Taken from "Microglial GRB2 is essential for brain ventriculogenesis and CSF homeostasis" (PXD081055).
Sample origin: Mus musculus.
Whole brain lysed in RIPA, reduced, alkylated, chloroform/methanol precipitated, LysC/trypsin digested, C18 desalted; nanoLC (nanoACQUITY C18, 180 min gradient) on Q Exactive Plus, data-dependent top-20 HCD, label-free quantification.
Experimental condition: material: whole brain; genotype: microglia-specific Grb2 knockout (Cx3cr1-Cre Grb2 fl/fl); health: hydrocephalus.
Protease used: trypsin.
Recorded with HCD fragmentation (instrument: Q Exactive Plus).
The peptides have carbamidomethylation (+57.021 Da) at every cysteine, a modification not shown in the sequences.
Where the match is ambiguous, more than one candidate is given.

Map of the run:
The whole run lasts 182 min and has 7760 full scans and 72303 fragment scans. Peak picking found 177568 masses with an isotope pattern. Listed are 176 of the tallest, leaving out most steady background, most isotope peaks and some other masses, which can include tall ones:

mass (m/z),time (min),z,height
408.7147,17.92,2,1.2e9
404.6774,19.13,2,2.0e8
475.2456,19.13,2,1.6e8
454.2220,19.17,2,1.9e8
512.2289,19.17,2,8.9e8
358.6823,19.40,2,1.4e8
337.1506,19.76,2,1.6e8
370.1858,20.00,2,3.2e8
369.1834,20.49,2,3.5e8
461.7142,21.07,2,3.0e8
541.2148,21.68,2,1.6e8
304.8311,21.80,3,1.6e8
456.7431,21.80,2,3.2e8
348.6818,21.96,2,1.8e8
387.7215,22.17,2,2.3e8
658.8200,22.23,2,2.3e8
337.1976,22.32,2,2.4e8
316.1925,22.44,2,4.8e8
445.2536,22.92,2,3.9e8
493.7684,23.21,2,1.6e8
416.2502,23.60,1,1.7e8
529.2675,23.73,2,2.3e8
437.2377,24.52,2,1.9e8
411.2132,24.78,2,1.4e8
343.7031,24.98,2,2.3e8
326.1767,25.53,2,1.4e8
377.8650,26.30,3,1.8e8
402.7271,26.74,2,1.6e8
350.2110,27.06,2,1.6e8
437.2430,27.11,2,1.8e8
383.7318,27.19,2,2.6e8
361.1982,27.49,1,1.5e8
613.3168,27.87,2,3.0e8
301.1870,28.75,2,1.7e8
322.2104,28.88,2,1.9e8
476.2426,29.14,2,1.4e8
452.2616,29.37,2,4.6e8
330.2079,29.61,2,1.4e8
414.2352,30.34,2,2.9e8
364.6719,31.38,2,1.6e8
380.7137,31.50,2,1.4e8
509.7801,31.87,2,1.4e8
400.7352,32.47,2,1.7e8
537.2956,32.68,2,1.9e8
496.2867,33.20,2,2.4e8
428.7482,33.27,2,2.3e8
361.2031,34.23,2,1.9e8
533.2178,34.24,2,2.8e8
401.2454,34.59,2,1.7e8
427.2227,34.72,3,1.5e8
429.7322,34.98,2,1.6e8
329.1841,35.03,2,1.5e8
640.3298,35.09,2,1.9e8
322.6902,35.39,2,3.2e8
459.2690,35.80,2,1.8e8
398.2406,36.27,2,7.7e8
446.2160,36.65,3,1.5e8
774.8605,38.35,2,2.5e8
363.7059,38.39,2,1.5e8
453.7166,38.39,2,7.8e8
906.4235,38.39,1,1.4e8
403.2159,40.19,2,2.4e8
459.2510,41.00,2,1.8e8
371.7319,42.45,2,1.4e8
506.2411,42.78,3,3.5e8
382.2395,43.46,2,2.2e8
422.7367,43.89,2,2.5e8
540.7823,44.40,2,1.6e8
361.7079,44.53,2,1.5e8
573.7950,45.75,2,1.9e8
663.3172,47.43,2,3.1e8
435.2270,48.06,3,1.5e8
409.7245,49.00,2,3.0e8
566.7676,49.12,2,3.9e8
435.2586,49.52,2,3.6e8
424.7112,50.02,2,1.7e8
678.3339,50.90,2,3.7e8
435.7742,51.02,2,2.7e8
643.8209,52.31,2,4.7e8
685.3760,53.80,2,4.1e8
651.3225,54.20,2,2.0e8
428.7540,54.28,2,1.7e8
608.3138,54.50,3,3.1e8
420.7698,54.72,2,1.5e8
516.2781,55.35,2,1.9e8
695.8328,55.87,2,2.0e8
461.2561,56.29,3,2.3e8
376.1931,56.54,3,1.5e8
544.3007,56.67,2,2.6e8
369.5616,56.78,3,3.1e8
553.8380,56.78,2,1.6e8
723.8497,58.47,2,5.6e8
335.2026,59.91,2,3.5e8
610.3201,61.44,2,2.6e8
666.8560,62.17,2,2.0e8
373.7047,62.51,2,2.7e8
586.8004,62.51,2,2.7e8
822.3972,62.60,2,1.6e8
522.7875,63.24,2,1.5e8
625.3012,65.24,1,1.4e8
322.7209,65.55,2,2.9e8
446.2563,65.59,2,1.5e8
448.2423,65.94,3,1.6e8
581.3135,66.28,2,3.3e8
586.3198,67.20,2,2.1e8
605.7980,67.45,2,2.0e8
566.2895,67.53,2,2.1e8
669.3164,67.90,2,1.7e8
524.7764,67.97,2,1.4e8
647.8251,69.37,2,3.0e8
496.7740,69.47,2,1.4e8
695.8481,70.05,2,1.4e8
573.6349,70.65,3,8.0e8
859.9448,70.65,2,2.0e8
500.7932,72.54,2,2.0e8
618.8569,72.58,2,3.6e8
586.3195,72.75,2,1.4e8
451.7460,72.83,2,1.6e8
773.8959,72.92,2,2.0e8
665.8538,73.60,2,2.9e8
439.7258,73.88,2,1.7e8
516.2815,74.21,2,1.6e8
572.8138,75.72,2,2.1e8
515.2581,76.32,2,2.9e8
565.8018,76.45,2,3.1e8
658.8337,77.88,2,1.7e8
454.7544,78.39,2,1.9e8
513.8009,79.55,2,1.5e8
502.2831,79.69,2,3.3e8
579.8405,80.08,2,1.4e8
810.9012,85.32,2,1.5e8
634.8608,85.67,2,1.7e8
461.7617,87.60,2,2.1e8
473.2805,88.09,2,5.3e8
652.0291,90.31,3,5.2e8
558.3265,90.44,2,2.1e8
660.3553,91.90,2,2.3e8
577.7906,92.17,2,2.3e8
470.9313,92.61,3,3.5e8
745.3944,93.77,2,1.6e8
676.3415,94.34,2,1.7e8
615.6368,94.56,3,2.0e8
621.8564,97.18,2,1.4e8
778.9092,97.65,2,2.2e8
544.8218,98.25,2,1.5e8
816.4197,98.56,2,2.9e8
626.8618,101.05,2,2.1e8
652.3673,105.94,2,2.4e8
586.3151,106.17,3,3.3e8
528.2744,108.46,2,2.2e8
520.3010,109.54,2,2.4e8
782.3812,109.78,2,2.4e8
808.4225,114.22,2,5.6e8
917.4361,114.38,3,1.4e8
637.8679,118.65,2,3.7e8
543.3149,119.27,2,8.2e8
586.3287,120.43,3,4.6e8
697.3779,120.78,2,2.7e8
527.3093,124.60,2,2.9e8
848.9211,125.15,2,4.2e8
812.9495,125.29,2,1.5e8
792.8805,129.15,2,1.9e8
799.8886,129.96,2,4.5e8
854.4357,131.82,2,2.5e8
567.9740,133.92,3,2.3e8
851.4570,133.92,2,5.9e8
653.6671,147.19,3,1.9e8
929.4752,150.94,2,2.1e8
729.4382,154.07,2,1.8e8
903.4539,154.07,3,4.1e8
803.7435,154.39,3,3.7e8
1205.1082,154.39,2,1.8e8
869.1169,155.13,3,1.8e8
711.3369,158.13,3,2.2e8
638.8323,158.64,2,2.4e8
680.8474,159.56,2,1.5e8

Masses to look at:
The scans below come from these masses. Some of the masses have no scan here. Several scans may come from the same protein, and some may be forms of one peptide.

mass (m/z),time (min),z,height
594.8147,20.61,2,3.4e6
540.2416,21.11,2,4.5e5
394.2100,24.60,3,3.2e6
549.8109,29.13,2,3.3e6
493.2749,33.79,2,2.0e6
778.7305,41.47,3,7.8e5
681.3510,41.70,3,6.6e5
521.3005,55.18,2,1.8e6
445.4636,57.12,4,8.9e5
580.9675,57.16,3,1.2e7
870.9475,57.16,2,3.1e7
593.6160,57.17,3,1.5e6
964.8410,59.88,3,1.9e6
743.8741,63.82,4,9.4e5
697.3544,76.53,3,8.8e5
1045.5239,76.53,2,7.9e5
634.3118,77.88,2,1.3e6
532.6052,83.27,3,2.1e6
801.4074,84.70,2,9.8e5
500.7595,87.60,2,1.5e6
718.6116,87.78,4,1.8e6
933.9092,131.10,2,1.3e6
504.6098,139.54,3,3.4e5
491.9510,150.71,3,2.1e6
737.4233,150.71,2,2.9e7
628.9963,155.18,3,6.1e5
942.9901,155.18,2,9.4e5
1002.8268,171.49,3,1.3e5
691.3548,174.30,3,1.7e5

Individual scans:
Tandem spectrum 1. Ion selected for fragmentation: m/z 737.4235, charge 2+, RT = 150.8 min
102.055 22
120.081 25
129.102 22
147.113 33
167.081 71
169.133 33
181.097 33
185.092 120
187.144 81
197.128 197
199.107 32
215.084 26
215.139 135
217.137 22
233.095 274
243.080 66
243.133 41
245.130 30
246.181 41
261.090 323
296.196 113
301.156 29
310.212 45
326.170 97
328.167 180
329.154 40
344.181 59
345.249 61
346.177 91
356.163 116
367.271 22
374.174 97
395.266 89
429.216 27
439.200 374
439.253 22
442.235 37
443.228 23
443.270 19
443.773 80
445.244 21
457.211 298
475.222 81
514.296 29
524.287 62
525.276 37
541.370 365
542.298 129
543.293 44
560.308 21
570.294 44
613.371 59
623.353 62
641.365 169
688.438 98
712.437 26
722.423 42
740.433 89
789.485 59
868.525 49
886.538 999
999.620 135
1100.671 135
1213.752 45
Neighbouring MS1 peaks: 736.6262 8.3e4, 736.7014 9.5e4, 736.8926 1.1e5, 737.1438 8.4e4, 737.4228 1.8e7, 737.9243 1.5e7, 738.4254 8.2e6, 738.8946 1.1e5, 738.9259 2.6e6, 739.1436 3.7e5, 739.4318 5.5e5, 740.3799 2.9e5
Putative IDs: {"EMLTLPTFPVVVK": "confident"}
Identified fragments: 102.06 -> a1 | 120.08 -> Imm-F | 129.10 -> y1-H2O | 147.11 -> y1 | 169.13 -> PV-CO internal | 181.10 -> PT-H2O internal | 187.14 -> LT-CO internal | 197.13 -> PV internal | 199.11 -> PT internal | 215.14 -> LT internal | 217.14 -> ML-CO internal | 233.10 -> a2 | 243.08 -> b2-H2O | 245.13 -> ML internal | 246.18 -> y2 | 261.09 -> b2 | 296.20 -> PVV internal | 345.25 -> y3 | 346.18 -> a3 | 356.16 -> b3-H2O | 374.17 -> b3 | 395.27 -> PVVV internal | 443.23 -> PTFP internal | 443.77 -> y8++ | 445.24 -> TFPV internal | 457.21 -> b4-H2O | 475.22 -> b4 | 541.37 -> y5 | 542.30 -> PTFPV internal | 570.29 -> b5-H2O | 641.37 -> PTFPVV internal | 688.44 -> y6 | 789.49 -> y7 | 868.53 -> y8-H2O | 886.54 -> y8 | 999.62 -> y9 | 1100.67 -> y10 | 1213.75 -> y11

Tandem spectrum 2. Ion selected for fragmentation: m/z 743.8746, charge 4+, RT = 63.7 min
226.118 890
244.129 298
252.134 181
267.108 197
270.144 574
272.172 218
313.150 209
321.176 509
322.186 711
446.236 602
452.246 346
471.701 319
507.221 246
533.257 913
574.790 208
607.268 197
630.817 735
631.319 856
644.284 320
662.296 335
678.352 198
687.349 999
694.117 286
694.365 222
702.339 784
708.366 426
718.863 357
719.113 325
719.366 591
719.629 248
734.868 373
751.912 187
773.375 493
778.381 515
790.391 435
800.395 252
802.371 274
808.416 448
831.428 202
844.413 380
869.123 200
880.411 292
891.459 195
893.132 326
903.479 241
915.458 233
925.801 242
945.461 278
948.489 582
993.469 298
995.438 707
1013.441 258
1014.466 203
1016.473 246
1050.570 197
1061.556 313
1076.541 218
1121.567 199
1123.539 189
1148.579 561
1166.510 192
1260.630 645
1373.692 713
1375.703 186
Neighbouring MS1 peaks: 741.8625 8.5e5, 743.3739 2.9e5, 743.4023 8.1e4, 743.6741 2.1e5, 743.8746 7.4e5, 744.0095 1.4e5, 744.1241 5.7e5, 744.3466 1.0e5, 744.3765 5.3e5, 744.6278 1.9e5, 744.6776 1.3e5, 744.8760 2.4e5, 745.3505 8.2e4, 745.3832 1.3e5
Putative IDs: {"TPALS[+79.9663]PQRPLTTQQPQSGTLKEPDSSK": "leaning", "TPALSPQRPLT[+79.9663]TQQPQSGTLKEPDSSK": "doubtful"}
Identified fragments (top candidate): 252.13 -> b3-H2O | 270.14 -> b3 | 313.15 -> PQS internal | 321.18 -> y3 | 452.25 -> y8++ | 533.26 -> y5 | 574.79 -> y11++ | 644.28 -> y6-H2O | 662.30 -> y6 | 678.35 -> y13-H2O++ | 687.35 -> y13++ | 773.38 -> y7-NH3 | 790.39 -> y7 | 800.40 -> b14++ | 808.42 -> y22+++ | 903.48 -> y8 | 1061.56 -> y10 | 1148.58 -> y11 | 1260.63 -> b23-NH3++ | 1373.69 -> y13

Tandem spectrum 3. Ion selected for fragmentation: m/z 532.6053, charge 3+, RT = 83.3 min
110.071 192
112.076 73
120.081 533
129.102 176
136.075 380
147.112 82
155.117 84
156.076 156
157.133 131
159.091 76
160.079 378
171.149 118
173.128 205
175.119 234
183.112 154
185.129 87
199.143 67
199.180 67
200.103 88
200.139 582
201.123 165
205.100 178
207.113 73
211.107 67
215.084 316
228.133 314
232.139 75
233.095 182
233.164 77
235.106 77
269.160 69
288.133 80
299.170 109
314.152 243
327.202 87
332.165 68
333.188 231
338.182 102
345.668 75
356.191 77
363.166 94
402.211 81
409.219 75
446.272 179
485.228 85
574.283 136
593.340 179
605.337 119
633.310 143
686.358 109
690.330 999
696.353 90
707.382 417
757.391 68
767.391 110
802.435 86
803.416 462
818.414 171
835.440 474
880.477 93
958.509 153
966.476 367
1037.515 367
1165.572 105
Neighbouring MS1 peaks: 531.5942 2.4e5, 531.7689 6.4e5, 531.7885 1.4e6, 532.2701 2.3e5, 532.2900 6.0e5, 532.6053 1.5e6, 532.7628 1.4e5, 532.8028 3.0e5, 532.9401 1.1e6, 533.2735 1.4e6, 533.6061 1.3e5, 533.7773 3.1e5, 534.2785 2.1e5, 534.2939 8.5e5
Putative IDs: {"MTVVQAYIGGTHYR": "confident"}
Identified fragments: 110.07 -> Imm-H | 136.08 -> Imm-Y | 175.12 -> y1 | 205.10 -> a2 | 215.08 -> b2-H2O | 228.13 -> IGG internal | 233.10 -> b2 | 299.17 -> VQA internal | 314.15 -> b3-H2O | 327.20 -> VVQ internal | 332.17 -> b3 | 338.18 -> y2 | 345.67 -> y6++ | 363.17 -> QAY internal | 402.21 -> y7++ | 574.28 -> y10-H2O++ | 633.31 -> y5 | 690.33 -> y6 | 803.42 -> y7 | 966.48 -> y8 | 1037.52 -> y9 | 1165.57 -> y10

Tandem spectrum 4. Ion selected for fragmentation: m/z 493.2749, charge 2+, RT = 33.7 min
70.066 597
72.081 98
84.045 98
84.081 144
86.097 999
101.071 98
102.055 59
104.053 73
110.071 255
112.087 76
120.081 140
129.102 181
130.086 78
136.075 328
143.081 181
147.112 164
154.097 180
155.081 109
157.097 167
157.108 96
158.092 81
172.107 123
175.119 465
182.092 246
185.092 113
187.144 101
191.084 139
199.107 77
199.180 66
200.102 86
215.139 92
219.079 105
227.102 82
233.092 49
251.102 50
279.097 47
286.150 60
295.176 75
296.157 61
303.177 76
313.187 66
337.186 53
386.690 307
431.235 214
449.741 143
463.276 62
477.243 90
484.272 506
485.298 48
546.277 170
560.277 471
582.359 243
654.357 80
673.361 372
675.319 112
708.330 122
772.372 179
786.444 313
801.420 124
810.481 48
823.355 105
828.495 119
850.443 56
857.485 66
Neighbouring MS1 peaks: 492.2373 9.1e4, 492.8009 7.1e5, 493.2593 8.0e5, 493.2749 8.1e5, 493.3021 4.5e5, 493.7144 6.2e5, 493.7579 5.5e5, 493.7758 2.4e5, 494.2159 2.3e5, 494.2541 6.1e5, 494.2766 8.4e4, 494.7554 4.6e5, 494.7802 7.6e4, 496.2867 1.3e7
Putative IDs: {"QALLEQQR": "confident"}
Identified fragments: 84.05 -> Imm-E-H2O | 86.10 -> Imm-L/I | 101.07 -> a1 | 102.06 -> Imm-E | 112.09 -> Imm-R-NH3 | 157.11 -> y1-H2O | 158.09 -> y1-NH3 | 172.11 -> a2 | 175.12 -> y1 | 182.09 -> b2-H2O | 200.10 -> b2 | 286.15 -> y2-NH3 | 295.18 -> b3-H2O | 296.16 -> b3-NH3 | 303.18 -> y2 | 313.19 -> b3 | 337.19 -> y5++ | 431.24 -> y3 | 484.27 -> precursor-H2O++ | 560.28 -> y4 | 673.36 -> y5 | 786.44 -> y6 | 857.49 -> y7

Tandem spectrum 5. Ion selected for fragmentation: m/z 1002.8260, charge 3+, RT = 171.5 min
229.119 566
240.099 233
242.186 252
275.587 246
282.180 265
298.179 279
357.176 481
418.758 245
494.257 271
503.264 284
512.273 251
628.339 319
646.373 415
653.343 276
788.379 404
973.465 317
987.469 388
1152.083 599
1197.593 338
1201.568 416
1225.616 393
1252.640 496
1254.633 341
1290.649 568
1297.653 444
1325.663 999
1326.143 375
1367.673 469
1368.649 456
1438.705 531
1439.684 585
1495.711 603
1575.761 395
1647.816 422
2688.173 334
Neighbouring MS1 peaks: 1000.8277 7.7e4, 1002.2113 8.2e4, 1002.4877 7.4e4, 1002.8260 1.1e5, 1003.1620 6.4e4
Putative IDs: {"VEQAEFSELN[+0.9840]LVAHADGTYAVDMQVLR": "leaning"}
Identified fragments: 229.12 -> b2 | 357.18 -> b3 | 646.37 -> y5 | 788.38 -> y14++ | 1152.08 -> y21++ | 1225.62 -> y22++ | 1252.64 -> y11 | 1325.66 -> y24++ | 1367.67 -> y12 | 1438.71 -> y13 | 1575.76 -> y14

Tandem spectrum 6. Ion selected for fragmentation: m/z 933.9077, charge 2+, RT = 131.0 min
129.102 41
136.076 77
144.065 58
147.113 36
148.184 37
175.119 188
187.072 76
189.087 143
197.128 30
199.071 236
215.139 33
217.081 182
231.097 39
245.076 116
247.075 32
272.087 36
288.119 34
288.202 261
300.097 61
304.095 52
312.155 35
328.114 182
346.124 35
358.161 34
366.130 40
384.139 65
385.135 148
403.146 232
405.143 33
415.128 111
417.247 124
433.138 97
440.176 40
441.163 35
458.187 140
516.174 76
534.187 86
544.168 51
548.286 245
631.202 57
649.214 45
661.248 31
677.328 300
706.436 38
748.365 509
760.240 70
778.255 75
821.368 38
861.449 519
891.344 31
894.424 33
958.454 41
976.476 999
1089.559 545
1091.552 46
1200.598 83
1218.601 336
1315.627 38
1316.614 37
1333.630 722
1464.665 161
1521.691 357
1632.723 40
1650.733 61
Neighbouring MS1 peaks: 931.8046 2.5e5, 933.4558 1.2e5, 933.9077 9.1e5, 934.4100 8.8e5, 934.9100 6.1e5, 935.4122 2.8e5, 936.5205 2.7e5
Putative IDs: {"DTEGMDEIDLAEMELR": "confident"}
Identified fragments: 175.12 -> y1 | 187.07 -> EG internal | 189.09 -> a2 | 199.07 -> b2-H2O | 217.08 -> b2 | 231.10 -> TE internal | 245.08 -> DE internal | 247.08 -> MD internal | 288.12 -> TEG internal | 288.20 -> y2 | 304.10 -> GMD internal | 328.11 -> b3-H2O | 346.12 -> b3 | 358.16 -> DEI internal | 385.14 -> b4-H2O | 403.15 -> b4 | 417.25 -> y3 | 433.14 -> EGMD internal | 516.17 -> b5-H2O | 534.19 -> b5 | 548.29 -> y4 | 631.20 -> b6-H2O | 649.21 -> b6 | 677.33 -> y5 | 748.37 -> y6 | 760.24 -> b7-H2O | 778.26 -> b7 | 861.45 -> y7 | 891.34 -> b8 | 976.48 -> y8 | 1089.56 -> y9 | 1200.60 -> y10-H2O | 1218.60 -> y10 | 1315.63 -> y11-H2O | 1316.61 -> y11-NH3 | 1333.63 -> y11 | 1464.67 -> y12 | 1521.69 -> y13 | 1632.72 -> y14-H2O | 1650.73 -> y14

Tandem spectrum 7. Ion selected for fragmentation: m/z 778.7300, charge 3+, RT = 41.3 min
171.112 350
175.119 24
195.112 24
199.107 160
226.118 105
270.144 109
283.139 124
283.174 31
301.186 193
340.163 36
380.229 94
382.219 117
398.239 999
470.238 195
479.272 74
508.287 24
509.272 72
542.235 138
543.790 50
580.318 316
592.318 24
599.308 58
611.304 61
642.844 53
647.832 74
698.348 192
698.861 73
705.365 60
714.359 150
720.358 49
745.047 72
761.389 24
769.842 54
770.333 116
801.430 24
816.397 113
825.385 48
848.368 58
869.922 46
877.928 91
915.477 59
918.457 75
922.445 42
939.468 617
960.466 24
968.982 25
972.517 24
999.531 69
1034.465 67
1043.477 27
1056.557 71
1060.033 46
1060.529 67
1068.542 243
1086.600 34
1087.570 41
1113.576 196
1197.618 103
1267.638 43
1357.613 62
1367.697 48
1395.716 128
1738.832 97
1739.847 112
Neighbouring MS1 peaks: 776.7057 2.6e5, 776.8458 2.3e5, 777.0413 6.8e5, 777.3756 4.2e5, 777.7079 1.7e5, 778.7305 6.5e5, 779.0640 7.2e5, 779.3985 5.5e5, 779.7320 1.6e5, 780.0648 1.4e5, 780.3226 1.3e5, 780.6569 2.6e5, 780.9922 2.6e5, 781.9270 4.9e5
Putative IDs: {"TPPQRPPPQGGPGQPQGMQPPGK": "fairly confident"}
Identified fragments: 171.11 -> a2 | 195.11 -> PP internal | 199.11 -> b2 | 226.12 -> PQ internal | 283.14 -> PQG internal | 283.17 -> y3-H2O | 301.19 -> y3 | 340.16 -> PQGG internal | 380.23 -> y4-H2O | 382.22 -> PQR internal | 398.24 -> y4 | 470.24 -> y9++ | 479.27 -> PPQR internal | 509.27 -> y5-NH3 | 542.24 -> PQGMQ internal | 580.32 -> b5 | 611.30 -> y12++ | 714.36 -> y7 | 745.05 -> y22+++ | 825.39 -> y8-NH3 | 877.93 -> y18++ | 922.45 -> y9-NH3 | 939.47 -> y9 | 960.47 -> b19-NH3++ | 968.98 -> b19++ | 999.53 -> b9 | 1056.56 -> b10 | 1060.03 -> y21-NH3++ | 1060.53 -> y21-NH3++ isotope | 1068.54 -> y21++ | 1113.58 -> b11 | 1395.72 -> b14

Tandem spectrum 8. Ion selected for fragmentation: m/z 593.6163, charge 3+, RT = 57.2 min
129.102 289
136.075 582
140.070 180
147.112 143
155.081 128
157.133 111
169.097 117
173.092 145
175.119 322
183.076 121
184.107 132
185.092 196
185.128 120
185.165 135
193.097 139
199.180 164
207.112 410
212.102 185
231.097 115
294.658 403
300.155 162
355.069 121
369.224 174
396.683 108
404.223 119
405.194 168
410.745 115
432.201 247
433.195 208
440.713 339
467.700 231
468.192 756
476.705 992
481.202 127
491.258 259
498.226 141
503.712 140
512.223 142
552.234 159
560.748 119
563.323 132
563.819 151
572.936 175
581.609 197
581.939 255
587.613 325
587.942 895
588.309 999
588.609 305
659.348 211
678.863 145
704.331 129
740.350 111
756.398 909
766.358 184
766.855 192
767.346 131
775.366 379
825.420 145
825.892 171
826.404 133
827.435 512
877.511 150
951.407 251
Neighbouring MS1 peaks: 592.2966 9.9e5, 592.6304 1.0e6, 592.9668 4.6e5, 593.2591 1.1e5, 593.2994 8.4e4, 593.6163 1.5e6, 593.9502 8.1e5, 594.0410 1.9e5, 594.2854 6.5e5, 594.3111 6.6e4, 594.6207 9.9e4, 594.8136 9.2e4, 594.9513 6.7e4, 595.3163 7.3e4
Putative IDs: {"QTAASAGLVDAPAPSAASR with a calcium ion in place of two protons (+37.947 Da); the site is not settled": "fairly confident"}
Identified fragments: 175.12 -> y1 | 212.10 -> b2-H2O | 294.66 -> y6++ | 404.22 -> y4 | 491.26 -> y5 | 587.61 -> precursor-H2O+++ | 587.94 -> precursor-NH3+++ | 588.31 -> y6 | 659.35 -> y7 | 704.33 -> y15++ | 756.40 -> y8 | 766.36 -> y17-H2O++ | 766.86 -> y17-NH3++ | 775.37 -> y17++ | 825.89 -> y18++ | 827.44 -> y9

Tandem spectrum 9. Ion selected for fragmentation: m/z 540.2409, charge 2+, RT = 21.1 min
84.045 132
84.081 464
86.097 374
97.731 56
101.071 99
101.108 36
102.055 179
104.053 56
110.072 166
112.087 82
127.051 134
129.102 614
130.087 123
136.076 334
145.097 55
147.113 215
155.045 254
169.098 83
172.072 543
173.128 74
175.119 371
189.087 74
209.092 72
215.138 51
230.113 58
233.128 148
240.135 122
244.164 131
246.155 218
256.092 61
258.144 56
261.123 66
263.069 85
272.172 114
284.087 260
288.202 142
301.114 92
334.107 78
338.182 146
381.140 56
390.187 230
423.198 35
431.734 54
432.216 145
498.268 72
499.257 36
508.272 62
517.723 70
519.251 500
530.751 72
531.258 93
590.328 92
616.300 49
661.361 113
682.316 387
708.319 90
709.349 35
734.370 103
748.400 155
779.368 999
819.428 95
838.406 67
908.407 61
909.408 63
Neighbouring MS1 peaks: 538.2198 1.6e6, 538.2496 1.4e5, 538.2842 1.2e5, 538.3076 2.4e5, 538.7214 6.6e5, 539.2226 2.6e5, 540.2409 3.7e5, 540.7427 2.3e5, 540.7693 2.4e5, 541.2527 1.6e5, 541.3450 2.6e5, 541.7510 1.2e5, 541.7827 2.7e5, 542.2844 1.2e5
Putative IDs: {"GNEPYSGEAR": "confident"}
Identified fragments: 84.05 -> Imm-E-H2O | 102.06 -> Imm-E | 112.09 -> Imm-R-NH3 | 136.08 -> Imm-Y | 155.05 -> b2-NH3 | 172.07 -> b2 | 175.12 -> y1 | 233.13 -> PY-CO internal | 246.16 -> y2 | 261.12 -> PY internal | 284.09 -> b3-NH3 | 301.11 -> b3 | 381.14 -> b4-NH3 | 390.19 -> y7++ | 432.22 -> y4 | 519.25 -> y5 | 682.32 -> y6 | 779.37 -> y7 | 908.41 -> y8 | 909.41 -> y8 isotope

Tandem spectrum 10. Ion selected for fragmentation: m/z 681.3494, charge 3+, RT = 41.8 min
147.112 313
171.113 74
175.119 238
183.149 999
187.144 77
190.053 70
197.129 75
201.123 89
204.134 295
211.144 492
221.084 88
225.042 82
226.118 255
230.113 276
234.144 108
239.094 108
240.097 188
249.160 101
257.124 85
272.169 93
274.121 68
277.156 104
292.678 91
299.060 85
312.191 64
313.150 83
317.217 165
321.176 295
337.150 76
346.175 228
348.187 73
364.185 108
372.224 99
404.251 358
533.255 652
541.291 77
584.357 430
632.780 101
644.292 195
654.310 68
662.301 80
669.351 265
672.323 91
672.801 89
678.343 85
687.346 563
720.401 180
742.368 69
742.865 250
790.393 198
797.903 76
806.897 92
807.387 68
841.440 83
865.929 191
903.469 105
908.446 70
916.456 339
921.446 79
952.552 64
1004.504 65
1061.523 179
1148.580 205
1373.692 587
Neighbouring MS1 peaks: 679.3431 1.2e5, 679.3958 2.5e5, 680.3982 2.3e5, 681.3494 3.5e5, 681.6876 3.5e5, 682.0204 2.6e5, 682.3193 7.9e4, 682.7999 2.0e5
Putative IDs: {"PLTTQQPQSGTLKEPDSSK": "confident"}
Identified fragments: 147.11 -> y1 | 183.15 -> a2 | 211.14 -> b2 | 226.12 -> QP internal | 230.11 -> TQ internal | 234.14 -> y2 | 257.12 -> QQ internal | 312.19 -> b3 | 313.15 -> PQS internal | 321.18 -> y3 | 533.26 -> y5 | 541.29 -> b5 | 644.29 -> y6-H2O | 662.30 -> y6 | 669.35 -> b6 | 678.34 -> y13-H2O++ | 687.35 -> y13++ | 742.37 -> y14-H2O++ | 742.87 -> y14-NH3++ | 790.39 -> y7 | 806.90 -> y15-NH3++ | 865.93 -> y16++ | 903.47 -> y8 | 916.46 -> y17++ | 1148.58 -> y11 | 1373.69 -> y13

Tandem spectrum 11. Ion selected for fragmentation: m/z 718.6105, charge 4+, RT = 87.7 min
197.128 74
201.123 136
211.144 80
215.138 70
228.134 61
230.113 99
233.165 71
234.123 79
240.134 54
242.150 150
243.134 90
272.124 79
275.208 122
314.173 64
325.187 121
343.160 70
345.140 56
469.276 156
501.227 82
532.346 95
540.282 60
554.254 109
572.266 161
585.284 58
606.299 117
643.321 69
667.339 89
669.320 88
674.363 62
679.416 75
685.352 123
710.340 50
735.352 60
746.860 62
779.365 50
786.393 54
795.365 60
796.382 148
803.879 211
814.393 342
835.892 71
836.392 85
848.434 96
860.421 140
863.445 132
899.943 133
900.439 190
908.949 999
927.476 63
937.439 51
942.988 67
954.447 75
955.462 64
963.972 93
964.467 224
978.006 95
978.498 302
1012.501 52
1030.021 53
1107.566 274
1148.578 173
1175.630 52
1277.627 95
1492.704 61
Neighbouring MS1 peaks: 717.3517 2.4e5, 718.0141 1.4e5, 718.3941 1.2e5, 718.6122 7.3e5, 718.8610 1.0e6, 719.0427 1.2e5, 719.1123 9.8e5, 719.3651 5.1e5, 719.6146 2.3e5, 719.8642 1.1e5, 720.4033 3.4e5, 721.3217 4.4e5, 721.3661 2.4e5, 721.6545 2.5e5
Putative IDs: {"TQDGVALEIQPLNSQEGLDSEDKEKK": "confident"}
Identified fragments: 211.14 -> PL internal | 215.14 -> LE-CO internal | 228.13 -> LN internal | 230.11 -> b2 | 242.15 -> IQ internal | 243.13 -> LE internal | 272.12 -> DGV internal | 275.21 -> y2 | 314.17 -> ALE internal | 325.19 -> PLN internal | 343.16 -> DGVA internal | 345.14 -> b3 | 501.23 -> b5 | 532.35 -> y4 | 554.25 -> b6-H2O | 572.27 -> b6 | 606.30 -> y16+++ | 667.34 -> b7-H2O | 669.32 -> PLNSQE internal | 685.35 -> b7 | 746.86 -> y13++ | 786.39 -> a8 | 795.37 -> y14-NH3++ | 796.38 -> b8-H2O | 803.88 -> y14++ | 814.39 -> b8 | 860.42 -> y15++ | 863.45 -> y7 | 899.94 -> y16-H2O++ | 900.44 -> y16-NH3++ | 908.95 -> y16++ | 927.48 -> b9 | 963.97 -> y17-H2O++ | 964.47 -> y17-NH3++ | 1148.58 -> y10 | 1277.63 -> y11 | 1492.70 -> y13

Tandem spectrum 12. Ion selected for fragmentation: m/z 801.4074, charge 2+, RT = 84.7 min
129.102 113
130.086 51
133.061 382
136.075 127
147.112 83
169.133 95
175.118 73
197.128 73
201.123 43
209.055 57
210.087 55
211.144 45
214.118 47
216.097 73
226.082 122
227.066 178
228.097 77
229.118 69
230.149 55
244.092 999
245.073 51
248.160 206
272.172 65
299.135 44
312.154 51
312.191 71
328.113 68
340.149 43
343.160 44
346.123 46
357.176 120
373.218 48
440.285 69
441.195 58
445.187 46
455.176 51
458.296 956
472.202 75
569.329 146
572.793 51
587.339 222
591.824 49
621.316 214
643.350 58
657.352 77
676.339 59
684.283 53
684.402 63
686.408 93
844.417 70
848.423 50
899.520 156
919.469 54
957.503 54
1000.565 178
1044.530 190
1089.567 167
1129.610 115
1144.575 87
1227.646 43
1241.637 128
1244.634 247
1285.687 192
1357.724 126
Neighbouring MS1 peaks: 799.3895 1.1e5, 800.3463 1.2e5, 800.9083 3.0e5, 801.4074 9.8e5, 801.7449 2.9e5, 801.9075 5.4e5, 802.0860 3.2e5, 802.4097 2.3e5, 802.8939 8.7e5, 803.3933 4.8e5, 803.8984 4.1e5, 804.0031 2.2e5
Putative IDs: {"DQLDETVNVEPLTK as its M+1 isotope": "fairly confident"}
Identified fragments: 129.10 -> y1-H2O | 130.09 -> y1-NH3 | 147.11 -> y1 | 201.12 -> TV internal | 211.14 -> PL internal | 214.12 -> VN internal | 216.10 -> a2 | 226.08 -> b2-H2O | 227.07 -> b2-NH3 | 229.12 -> LD internal | 230.15 -> y2-H2O | 244.09 -> b2 | 248.16 -> y2 | 312.19 -> PLT internal | 328.11 -> DET-H2O internal | 340.15 -> b3-NH3 | 343.16 -> NVE internal | 346.12 -> DET internal | 357.18 -> b3 | 440.29 -> y4-H2O | 455.18 -> b4-NH3 | 458.30 -> y4 | 472.20 -> b4 | 569.33 -> y5-H2O | 587.34 -> y5 | 684.28 -> b6-H2O | 686.41 -> y6 | 899.52 -> y8 | 1000.57 -> y9 | 1129.61 -> y10 | 1244.63 -> y11 | 1357.72 -> y12

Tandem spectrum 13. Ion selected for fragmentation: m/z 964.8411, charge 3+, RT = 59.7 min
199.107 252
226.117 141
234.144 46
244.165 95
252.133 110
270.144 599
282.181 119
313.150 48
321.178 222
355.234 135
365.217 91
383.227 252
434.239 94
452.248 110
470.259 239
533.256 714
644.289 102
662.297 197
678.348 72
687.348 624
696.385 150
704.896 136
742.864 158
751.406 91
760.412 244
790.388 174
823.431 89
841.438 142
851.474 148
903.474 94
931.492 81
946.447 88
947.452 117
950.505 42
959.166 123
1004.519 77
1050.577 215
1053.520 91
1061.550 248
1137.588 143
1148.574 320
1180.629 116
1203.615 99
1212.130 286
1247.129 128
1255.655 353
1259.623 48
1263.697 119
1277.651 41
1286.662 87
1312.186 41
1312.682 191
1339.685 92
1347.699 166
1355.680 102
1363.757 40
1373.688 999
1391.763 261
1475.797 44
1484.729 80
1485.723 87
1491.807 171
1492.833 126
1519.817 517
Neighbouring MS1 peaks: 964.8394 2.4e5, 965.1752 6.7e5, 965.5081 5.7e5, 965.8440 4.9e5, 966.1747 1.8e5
Relative to scan 10, the neutral mass is about 850.48 Da heavier. Shared peaks include that scan's y3, y5, y6, y7, y8, y11, y13 and y13++. Moved by the same mass: scan 10's b5 to 1391.76 (b13 here), b6 to 1519.82 (b14 here).
Putative IDs: {"TPALSPQRPLTTQQPQSGTLKEPDSSK": "confident"}
Identified fragments: 199.11 -> b2 | 226.12 -> PQ internal | 234.14 -> y2 | 252.13 -> b3-H2O | 270.14 -> b3 | 282.18 -> PAL internal | 313.15 -> SPQ internal | 321.18 -> y3 | 355.23 -> a4 | 365.22 -> b4-H2O | 383.23 -> b4 | 470.26 -> b5 | 533.26 -> y5 | 644.29 -> y6-H2O | 662.30 -> y6 | 678.35 -> b7-NH3 | 687.35 -> y13++ | 696.39 -> b13++ | 742.86 -> y14-NH3++ | 751.41 -> b14-H2O++ | 760.41 -> b14++ | 790.39 -> y7 | 851.47 -> b8 | 903.47 -> y8 | 931.49 -> b9-NH3 | 959.17 -> precursor-NH3+++ | 1004.52 -> y9 | 1061.55 -> y10 | 1148.57 -> y11 | 1180.63 -> b22++ | 1203.62 -> y22-NH3++ | 1212.13 -> y22++ | 1247.13 -> y23-NH3++ | 1255.66 -> y23++ | 1259.62 -> y12-NH3 | 1263.70 -> b12 | 1277.65 -> b24-H2O++ | 1286.66 -> b24++ | 1312.19 -> y24++ | 1347.70 -> y25++ | 1355.68 -> y13-H2O | 1363.76 -> a13 | 1373.69 -> y13 | 1391.76 -> b13 | 1484.73 -> y14-NH3 | 1485.72 -> y14-NH3 isotope | 1519.82 -> b14

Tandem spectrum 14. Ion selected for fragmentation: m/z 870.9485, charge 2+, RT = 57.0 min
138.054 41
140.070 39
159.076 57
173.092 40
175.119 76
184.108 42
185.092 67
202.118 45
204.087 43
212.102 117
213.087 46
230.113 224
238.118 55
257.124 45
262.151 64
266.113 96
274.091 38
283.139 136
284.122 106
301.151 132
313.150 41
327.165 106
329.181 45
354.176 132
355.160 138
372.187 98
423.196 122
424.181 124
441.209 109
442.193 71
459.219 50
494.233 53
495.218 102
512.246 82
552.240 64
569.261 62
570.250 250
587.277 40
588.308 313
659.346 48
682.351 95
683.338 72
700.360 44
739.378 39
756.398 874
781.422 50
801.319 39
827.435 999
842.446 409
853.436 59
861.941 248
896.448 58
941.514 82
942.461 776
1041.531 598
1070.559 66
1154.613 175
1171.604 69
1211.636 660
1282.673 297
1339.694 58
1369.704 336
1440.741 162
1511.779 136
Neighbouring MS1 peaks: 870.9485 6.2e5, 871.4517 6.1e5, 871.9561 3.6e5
Relative to scan 8, this peptide measures about 37.94 Da lighter. Shared peaks include that scan's y1, y6, y7, y8 and y9.
Putative IDs: {"QTAASAGLVDAPAPSAASR": "confident"}
Identified fragments: 159.08 -> AS internal | 173.09 -> TA internal | 175.12 -> y1 | 185.09 -> PS internal | 202.12 -> a2 | 212.10 -> b2-H2O | 213.09 -> b2-NH3 | 230.11 -> b2 | 262.15 -> y2 | 283.14 -> b3-H2O | 284.12 -> b3-NH3 | 301.15 -> b3 | 327.17 -> APSA internal | 329.18 -> SAGL internal | 354.18 -> b4-H2O | 355.16 -> b4-NH3 | 372.19 -> b4 | 441.21 -> b5-H2O | 442.19 -> b5-NH3 | 459.22 -> b5 | 512.25 -> b6-H2O | 569.26 -> b7-H2O | 570.25 -> b7-NH3 | 587.28 -> b7 | 588.31 -> y6 | 659.35 -> y7 | 682.35 -> b8-H2O | 683.34 -> b8-NH3 | 700.36 -> b8 | 739.38 -> y8-NH3 | 756.40 -> y8 | 781.42 -> b9-H2O | 827.44 -> y9 | 861.94 -> precursor-H2O++ | 896.45 -> b10-H2O | 942.46 -> y10 | 1041.53 -> y11 | 1154.61 -> y12 | 1211.64 -> y13 | 1282.67 -> y14 | 1369.70 -> y15 | 1440.74 -> y16 | 1511.78 -> y17

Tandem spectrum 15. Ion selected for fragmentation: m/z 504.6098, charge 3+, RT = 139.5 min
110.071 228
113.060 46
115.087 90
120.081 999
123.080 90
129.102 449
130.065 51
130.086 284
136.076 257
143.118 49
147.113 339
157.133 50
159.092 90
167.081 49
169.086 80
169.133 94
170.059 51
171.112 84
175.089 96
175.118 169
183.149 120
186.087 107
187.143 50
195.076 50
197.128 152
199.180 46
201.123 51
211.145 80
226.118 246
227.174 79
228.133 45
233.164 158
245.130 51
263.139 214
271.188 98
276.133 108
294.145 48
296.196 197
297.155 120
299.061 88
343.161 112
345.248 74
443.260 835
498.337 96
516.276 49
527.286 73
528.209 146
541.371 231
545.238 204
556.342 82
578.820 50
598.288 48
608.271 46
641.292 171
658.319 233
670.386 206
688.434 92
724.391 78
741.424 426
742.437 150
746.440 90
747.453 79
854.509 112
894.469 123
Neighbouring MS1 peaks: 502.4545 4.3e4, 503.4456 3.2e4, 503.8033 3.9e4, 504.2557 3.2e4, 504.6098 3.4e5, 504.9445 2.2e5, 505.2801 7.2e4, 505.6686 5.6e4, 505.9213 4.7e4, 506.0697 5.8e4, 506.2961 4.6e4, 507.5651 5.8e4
Putative IDs: {"MALDNLLANLPQAK": "fairly confident"}
Identified fragments: 129.10 -> y1-H2O | 130.09 -> y1-NH3 | 147.11 -> y1 | 175.09 -> a2 | 201.12 -> y2-NH3 | 297.16 -> PQA internal | 343.16 -> LDN internal | 443.26 -> y4 | 528.21 -> b5-NH3 | 545.24 -> b5 | 556.34 -> y5 | 641.29 -> b6-NH3 | 658.32 -> b6 | 670.39 -> y6 | 724.39 -> y7-NH3 | 741.42 -> y7 | 854.51 -> y8

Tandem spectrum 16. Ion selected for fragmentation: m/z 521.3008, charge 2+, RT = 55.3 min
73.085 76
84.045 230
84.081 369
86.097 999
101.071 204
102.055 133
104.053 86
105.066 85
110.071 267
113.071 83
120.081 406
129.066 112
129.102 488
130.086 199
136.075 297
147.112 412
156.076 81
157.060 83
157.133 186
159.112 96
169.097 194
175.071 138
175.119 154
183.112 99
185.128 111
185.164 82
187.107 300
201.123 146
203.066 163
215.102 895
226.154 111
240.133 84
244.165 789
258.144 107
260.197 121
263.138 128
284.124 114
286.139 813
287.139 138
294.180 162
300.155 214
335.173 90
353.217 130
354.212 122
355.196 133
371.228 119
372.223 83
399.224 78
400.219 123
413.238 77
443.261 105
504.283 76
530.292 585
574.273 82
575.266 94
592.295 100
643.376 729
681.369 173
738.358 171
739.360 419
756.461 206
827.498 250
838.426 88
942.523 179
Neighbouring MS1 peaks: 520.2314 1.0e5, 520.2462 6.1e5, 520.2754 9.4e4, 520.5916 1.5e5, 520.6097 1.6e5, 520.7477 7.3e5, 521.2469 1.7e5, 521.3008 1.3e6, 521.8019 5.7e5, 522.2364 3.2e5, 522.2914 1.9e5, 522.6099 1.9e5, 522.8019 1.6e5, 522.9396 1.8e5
Putative IDs: {"VDALLSAQPK": "confident"}
Identified fragments: 84.05 -> Imm-Q-NH3 | 84.08 -> Imm-K-NH3 | 86.10 -> Imm-L/I | 101.07 -> Imm-Q | 129.10 -> y1-H2O | 130.09 -> y1-NH3 | 147.11 -> y1 | 157.13 -> AL-CO internal | 183.11 -> LS-H2O internal | 185.13 -> AL internal | 187.11 -> a2 | 201.12 -> LS internal | 215.10 -> b2 | 226.15 -> y2-H2O | 244.17 -> y2 | 258.14 -> a3 | 286.14 -> b3 | 300.16 -> DAL internal | 354.21 -> y3-H2O | 355.20 -> y3-NH3 | 371.23 -> a4 | 372.22 -> y3 | 399.22 -> b4 | 400.22 -> LSAQ internal | 413.24 -> DALL internal | 443.26 -> y4 | 530.29 -> y5 | 643.38 -> y6 | 756.46 -> y7 | 827.50 -> y8 | 942.52 -> y9

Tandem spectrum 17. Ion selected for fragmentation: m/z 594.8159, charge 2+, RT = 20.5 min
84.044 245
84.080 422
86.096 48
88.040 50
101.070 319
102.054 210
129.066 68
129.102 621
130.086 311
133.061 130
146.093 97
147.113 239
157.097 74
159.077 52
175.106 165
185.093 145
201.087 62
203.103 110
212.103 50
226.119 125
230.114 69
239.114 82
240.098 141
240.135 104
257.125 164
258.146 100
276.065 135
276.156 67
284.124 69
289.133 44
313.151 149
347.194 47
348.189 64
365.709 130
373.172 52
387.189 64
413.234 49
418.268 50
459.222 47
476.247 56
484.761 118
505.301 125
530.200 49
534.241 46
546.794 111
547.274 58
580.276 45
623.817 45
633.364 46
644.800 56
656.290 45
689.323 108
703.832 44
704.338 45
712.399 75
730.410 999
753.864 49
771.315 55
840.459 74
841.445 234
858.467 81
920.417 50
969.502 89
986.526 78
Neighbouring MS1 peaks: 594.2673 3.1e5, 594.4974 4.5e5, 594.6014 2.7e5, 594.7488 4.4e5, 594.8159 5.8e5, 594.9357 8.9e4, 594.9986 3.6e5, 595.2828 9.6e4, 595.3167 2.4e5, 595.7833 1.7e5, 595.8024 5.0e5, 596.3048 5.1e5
Putative IDs: {"TTQQPQSGTLK": "confident"}
Identified fragments: 84.04 -> Imm-Q-NH3 | 84.08 -> Imm-K-NH3 | 86.10 -> Imm-L/I | 101.07 -> Imm-Q | 129.10 -> y1-H2O | 130.09 -> y1-NH3 | 147.11 -> y1 | 159.08 -> GT internal | 175.11 -> a2 | 185.09 -> b2-H2O | 203.10 -> b2 | 212.10 -> TQ-H2O internal | 226.12 -> QP internal | 230.11 -> TQ internal | 257.13 -> QQ internal | 313.15 -> b3-H2O | 365.71 -> y7++ | 418.27 -> y4 | 459.22 -> b4 | 484.76 -> y9-H2O++ | 505.30 -> y5 | 633.36 -> y6 | 712.40 -> y7-H2O | 730.41 -> y7 | 840.46 -> y8-H2O | 841.45 -> y8-NH3 | 858.47 -> y8 | 969.50 -> y9-NH3 | 986.53 -> y9

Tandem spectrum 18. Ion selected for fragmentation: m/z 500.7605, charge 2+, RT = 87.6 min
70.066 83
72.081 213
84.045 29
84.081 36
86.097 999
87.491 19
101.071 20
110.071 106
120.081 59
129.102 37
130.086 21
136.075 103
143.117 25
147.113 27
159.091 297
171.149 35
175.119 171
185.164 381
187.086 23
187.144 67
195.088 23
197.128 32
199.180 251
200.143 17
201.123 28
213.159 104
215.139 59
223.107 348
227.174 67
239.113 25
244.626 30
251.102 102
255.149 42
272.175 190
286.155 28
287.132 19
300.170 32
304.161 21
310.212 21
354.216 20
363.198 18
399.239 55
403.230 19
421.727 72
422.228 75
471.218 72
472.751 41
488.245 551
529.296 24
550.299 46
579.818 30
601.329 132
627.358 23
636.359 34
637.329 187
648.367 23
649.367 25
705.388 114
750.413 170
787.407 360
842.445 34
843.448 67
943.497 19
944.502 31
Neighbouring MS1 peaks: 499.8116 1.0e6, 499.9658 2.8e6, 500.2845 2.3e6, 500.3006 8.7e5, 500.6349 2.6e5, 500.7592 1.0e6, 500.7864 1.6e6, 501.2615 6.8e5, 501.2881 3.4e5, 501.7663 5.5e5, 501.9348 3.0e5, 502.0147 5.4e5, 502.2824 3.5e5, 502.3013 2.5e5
Putative IDs: {"SYLSFVER": "confident"}
Identified fragments: 72.08 -> Imm-V | 84.05 -> Imm-E-H2O | 86.10 -> Imm-L/I | 120.08 -> Imm-F | 136.08 -> Imm-Y | 175.12 -> y1 | 223.11 -> a2 | 251.10 -> b2 | 287.13 -> y2-NH3 | 304.16 -> y2 | 403.23 -> y3 | 550.30 -> y4 | 637.33 -> y5 | 750.41 -> y6
Probably mixed in: LILTLTHGSVVSTR (3+, m/z 499.63): 227.17 -> b2 | 363.20 -> y3 | 648.37 -> y6 | 705.39 -> y7 | 842.45 -> y8 | 943.50 -> y9

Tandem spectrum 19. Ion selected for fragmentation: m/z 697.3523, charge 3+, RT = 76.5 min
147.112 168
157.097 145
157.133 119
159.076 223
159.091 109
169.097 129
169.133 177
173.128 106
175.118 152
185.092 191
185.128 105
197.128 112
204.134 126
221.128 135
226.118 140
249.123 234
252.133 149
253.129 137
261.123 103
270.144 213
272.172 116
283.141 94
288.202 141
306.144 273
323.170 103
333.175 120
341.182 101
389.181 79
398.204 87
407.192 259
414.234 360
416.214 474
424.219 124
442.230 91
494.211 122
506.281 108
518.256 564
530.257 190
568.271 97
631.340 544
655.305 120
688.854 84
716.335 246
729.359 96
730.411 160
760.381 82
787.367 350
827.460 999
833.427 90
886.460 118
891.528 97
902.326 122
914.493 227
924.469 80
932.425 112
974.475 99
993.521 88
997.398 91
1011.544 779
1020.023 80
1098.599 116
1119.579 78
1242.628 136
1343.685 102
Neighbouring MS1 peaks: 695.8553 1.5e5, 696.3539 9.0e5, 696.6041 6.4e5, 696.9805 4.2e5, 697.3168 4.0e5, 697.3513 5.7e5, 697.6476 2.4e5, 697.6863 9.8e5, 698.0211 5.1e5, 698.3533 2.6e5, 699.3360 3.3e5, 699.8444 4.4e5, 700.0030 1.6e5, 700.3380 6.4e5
Putative IDs: {"SAFTPATATGSSPSPVLGQGEK": "confident"}
Identified fragments: 147.11 -> y1 | 157.10 -> SP-CO internal | 159.08 -> b2 | 169.10 -> PA internal | 169.13 -> PV-CO internal | 185.09 -> SP internal | 197.13 -> PV internal | 221.13 -> FT-CO internal | 249.12 -> FT internal | 252.13 -> TPA-H2O internal | 270.14 -> TPA internal | 306.14 -> b3 | 333.18 -> y3 | 341.18 -> PATA internal | 389.18 -> b4-H2O | 407.19 -> b4 | 414.23 -> y8++ | 442.23 -> PATAT internal | 506.28 -> y10++ | 518.26 -> y5 | 631.34 -> y6 | 729.36 -> b8-H2O | 730.41 -> y7 | 827.46 -> y8 | 833.43 -> y18-H2O++ | 914.49 -> y9 | 1011.54 -> y10 | 1242.63 -> y13 | 1343.69 -> y14

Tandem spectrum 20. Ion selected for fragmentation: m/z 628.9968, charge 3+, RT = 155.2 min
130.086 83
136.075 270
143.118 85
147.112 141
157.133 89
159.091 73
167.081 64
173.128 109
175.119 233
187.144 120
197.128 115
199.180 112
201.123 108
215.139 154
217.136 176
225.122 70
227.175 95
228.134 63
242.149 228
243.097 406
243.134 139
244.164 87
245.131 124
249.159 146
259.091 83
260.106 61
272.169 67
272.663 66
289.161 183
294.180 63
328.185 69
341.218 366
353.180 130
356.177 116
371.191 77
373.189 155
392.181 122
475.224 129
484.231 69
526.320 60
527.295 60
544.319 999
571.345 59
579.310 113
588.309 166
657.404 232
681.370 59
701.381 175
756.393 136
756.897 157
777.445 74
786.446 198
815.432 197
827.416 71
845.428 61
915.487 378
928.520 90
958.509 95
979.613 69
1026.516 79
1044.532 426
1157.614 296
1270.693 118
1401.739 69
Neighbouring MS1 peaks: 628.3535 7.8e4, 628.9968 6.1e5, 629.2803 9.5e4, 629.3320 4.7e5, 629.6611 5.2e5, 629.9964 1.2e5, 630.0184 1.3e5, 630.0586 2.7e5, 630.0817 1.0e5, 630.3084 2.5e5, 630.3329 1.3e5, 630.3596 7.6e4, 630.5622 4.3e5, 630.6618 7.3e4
Putative IDs: {"[+42.0106]-AELQMLLEEEIPSGKR": "confident"}
Identified fragments: 175.12 -> y1 | 199.18 -> LL-CO internal | 215.14 -> EL-CO internal | 217.14 -> ML-CO internal | 225.12 -> EL-H2O internal | 227.18 -> LL internal | 242.15 -> LQ internal | 243.10 -> b2 | 243.13 -> EL internal | 245.13 -> ML internal | 259.09 -> EE internal | 260.11 -> QM internal | 272.66 -> y5++ | 328.19 -> a3 | 353.18 -> ELQ-H2O internal | 356.18 -> b3 | 371.19 -> ELQ internal | 373.19 -> LQM internal | 527.30 -> y5-NH3 | 544.32 -> y5 | 579.31 -> y10++ | 657.40 -> y6 | 756.39 -> y13-H2O++ | 756.90 -> y13-H2O++ isotope | 786.45 -> y7 | 915.49 -> y8 | 1026.52 -> y9-H2O | 1044.53 -> y9 | 1157.61 -> y10 | 1270.69 -> y11 | 1401.74 -> y12

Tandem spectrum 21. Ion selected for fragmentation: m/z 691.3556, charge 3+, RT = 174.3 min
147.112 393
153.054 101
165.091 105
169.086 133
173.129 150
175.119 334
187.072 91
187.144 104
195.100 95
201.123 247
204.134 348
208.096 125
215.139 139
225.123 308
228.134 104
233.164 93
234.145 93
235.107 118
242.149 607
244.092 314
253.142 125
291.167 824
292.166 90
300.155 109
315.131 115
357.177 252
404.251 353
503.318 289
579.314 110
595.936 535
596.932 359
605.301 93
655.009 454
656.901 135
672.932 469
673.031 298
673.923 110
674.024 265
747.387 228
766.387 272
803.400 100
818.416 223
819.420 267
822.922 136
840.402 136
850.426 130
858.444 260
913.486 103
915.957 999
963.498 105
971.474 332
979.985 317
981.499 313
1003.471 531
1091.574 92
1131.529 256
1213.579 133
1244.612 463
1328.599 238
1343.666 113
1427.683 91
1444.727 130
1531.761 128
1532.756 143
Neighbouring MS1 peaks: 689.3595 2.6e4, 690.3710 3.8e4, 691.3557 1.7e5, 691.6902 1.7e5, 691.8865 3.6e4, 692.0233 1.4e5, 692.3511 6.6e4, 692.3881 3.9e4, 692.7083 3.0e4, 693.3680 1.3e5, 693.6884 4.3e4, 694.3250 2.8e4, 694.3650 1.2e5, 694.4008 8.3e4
Putative IDs: no peptide assigned

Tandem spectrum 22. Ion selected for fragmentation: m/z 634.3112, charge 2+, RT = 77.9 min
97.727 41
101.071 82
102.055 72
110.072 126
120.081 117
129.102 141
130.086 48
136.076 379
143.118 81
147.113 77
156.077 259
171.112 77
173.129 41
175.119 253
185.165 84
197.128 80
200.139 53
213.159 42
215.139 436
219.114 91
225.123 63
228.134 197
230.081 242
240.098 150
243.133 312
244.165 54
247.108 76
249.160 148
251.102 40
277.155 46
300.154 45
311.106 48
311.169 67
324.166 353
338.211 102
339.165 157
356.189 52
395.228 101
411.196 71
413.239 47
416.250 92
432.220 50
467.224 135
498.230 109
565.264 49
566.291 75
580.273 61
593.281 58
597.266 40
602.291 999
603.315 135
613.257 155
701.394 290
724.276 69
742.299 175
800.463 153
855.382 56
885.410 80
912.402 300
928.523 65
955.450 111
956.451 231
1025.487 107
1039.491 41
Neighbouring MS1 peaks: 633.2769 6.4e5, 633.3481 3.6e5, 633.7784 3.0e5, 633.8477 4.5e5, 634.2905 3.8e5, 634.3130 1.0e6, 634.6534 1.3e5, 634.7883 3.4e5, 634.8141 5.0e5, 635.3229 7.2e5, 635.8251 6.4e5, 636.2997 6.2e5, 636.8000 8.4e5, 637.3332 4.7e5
Putative IDs: {"ELLGLEDSSPAH": "confident"}
Identified fragments: 102.06 -> a1 | 110.07 -> Imm-H | 156.08 -> y1 | 215.14 -> a2 | 225.12 -> b2-H2O | 243.13 -> b2 | 300.15 -> GLE internal | 324.17 -> y3 | 395.23 -> b4-H2O | 411.20 -> y4 | 413.24 -> b4 | 498.23 -> y5 | 613.26 -> y6 | 742.30 -> y7 | 855.38 -> y8 | 912.40 -> y9 | 1025.49 -> y10

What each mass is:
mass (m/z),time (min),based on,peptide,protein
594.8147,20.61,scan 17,TTQQPQSGTLK,Syn2
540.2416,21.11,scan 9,GNEPYSGEAR,Arhgap23
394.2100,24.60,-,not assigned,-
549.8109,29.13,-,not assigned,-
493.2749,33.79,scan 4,QALLEQQR,Itsn1
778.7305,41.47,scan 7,TPPQRPPPQGGPGQPQGMQPPGK,Syn2
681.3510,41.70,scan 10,PLTTQQPQSGTLKEPDSSK,Syn2
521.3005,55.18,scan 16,VDALLSAQPK,Uggt1
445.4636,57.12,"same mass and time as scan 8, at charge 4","QTAASAGLVDAPAPSAASR plus a calcium ion in place of two protons (+37.947 Da), site not determined",Syn2
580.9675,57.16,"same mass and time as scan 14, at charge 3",QTAASAGLVDAPAPSAASR,Syn2
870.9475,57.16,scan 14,QTAASAGLVDAPAPSAASR,Syn2
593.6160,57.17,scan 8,"QTAASAGLVDAPAPSAASR plus a calcium ion in place of two protons (+37.947 Da), site not determined",Syn2
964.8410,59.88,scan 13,TPALSPQRPLTTQQPQSGTLKEPDSSK,Syn2
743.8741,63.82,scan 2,TPALS[+79.9663]PQRPLTTQQPQSGTLKEPDSSK (uncertain),"Syn2, if the peptide is right"
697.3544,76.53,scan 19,SAFTPATATGSSPSPVLGQGEK,Itsn1
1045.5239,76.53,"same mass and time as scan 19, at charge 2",SAFTPATATGSSPSPVLGQGEK,Itsn1
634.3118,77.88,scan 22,ELLGLEDSSPAH,Pgbd5
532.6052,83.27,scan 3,MTVVQAYIGGTHYR,Atp2b4
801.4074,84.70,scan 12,DQLDETVNVEPLTK as its M+1 isotope,Dctn1
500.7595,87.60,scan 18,SYLSFVER,Brinp1
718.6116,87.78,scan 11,TQDGVALEIQPLNSQEGLDSEDKEKK,Atp2b4
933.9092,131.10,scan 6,DTEGMDEIDLAEMELR,Atp2b4
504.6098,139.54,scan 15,MALDNLLANLPQAK,Gapvd1
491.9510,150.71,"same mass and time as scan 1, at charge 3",EMLTLPTFPVVVK,Syn2
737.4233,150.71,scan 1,EMLTLPTFPVVVK,Syn2
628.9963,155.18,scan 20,[+42.0106]-AELQMLLEEEIPSGKR,Abi1
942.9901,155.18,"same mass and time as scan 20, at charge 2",[+42.0106]-AELQMLLEEEIPSGKR,Abi1
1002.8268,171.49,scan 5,VEQAEFSELN[+0.9840]LVAHADGTYAVDMQVLR (uncertain),"Syn2, if the peptide is right"
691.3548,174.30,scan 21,not assigned,-

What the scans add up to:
- Scans 1, 7, 8, 10, 13, 14 and 17: 6 peptides of Synapsin-2 (Syn2, Q64332). These scans cover residues 94-112, 258-270 and 422-471 of its 586 residues. Scans 2 and 5 may belong here too.
- Scans 3, 6 and 11: 3 peptides of Plasma membrane calcium-transporting ATPase 4 (Atp2b4, Q6Q477). These scans cover residues 316-341, 476-489 and 1073-1088 of its 1205 residues.
- Scans 4 and 19: 2 peptides of Intersectin-1 (Itsn1, Q9Z0R4). These scans cover residues 369-376 and 884-905 of its 1714 residues.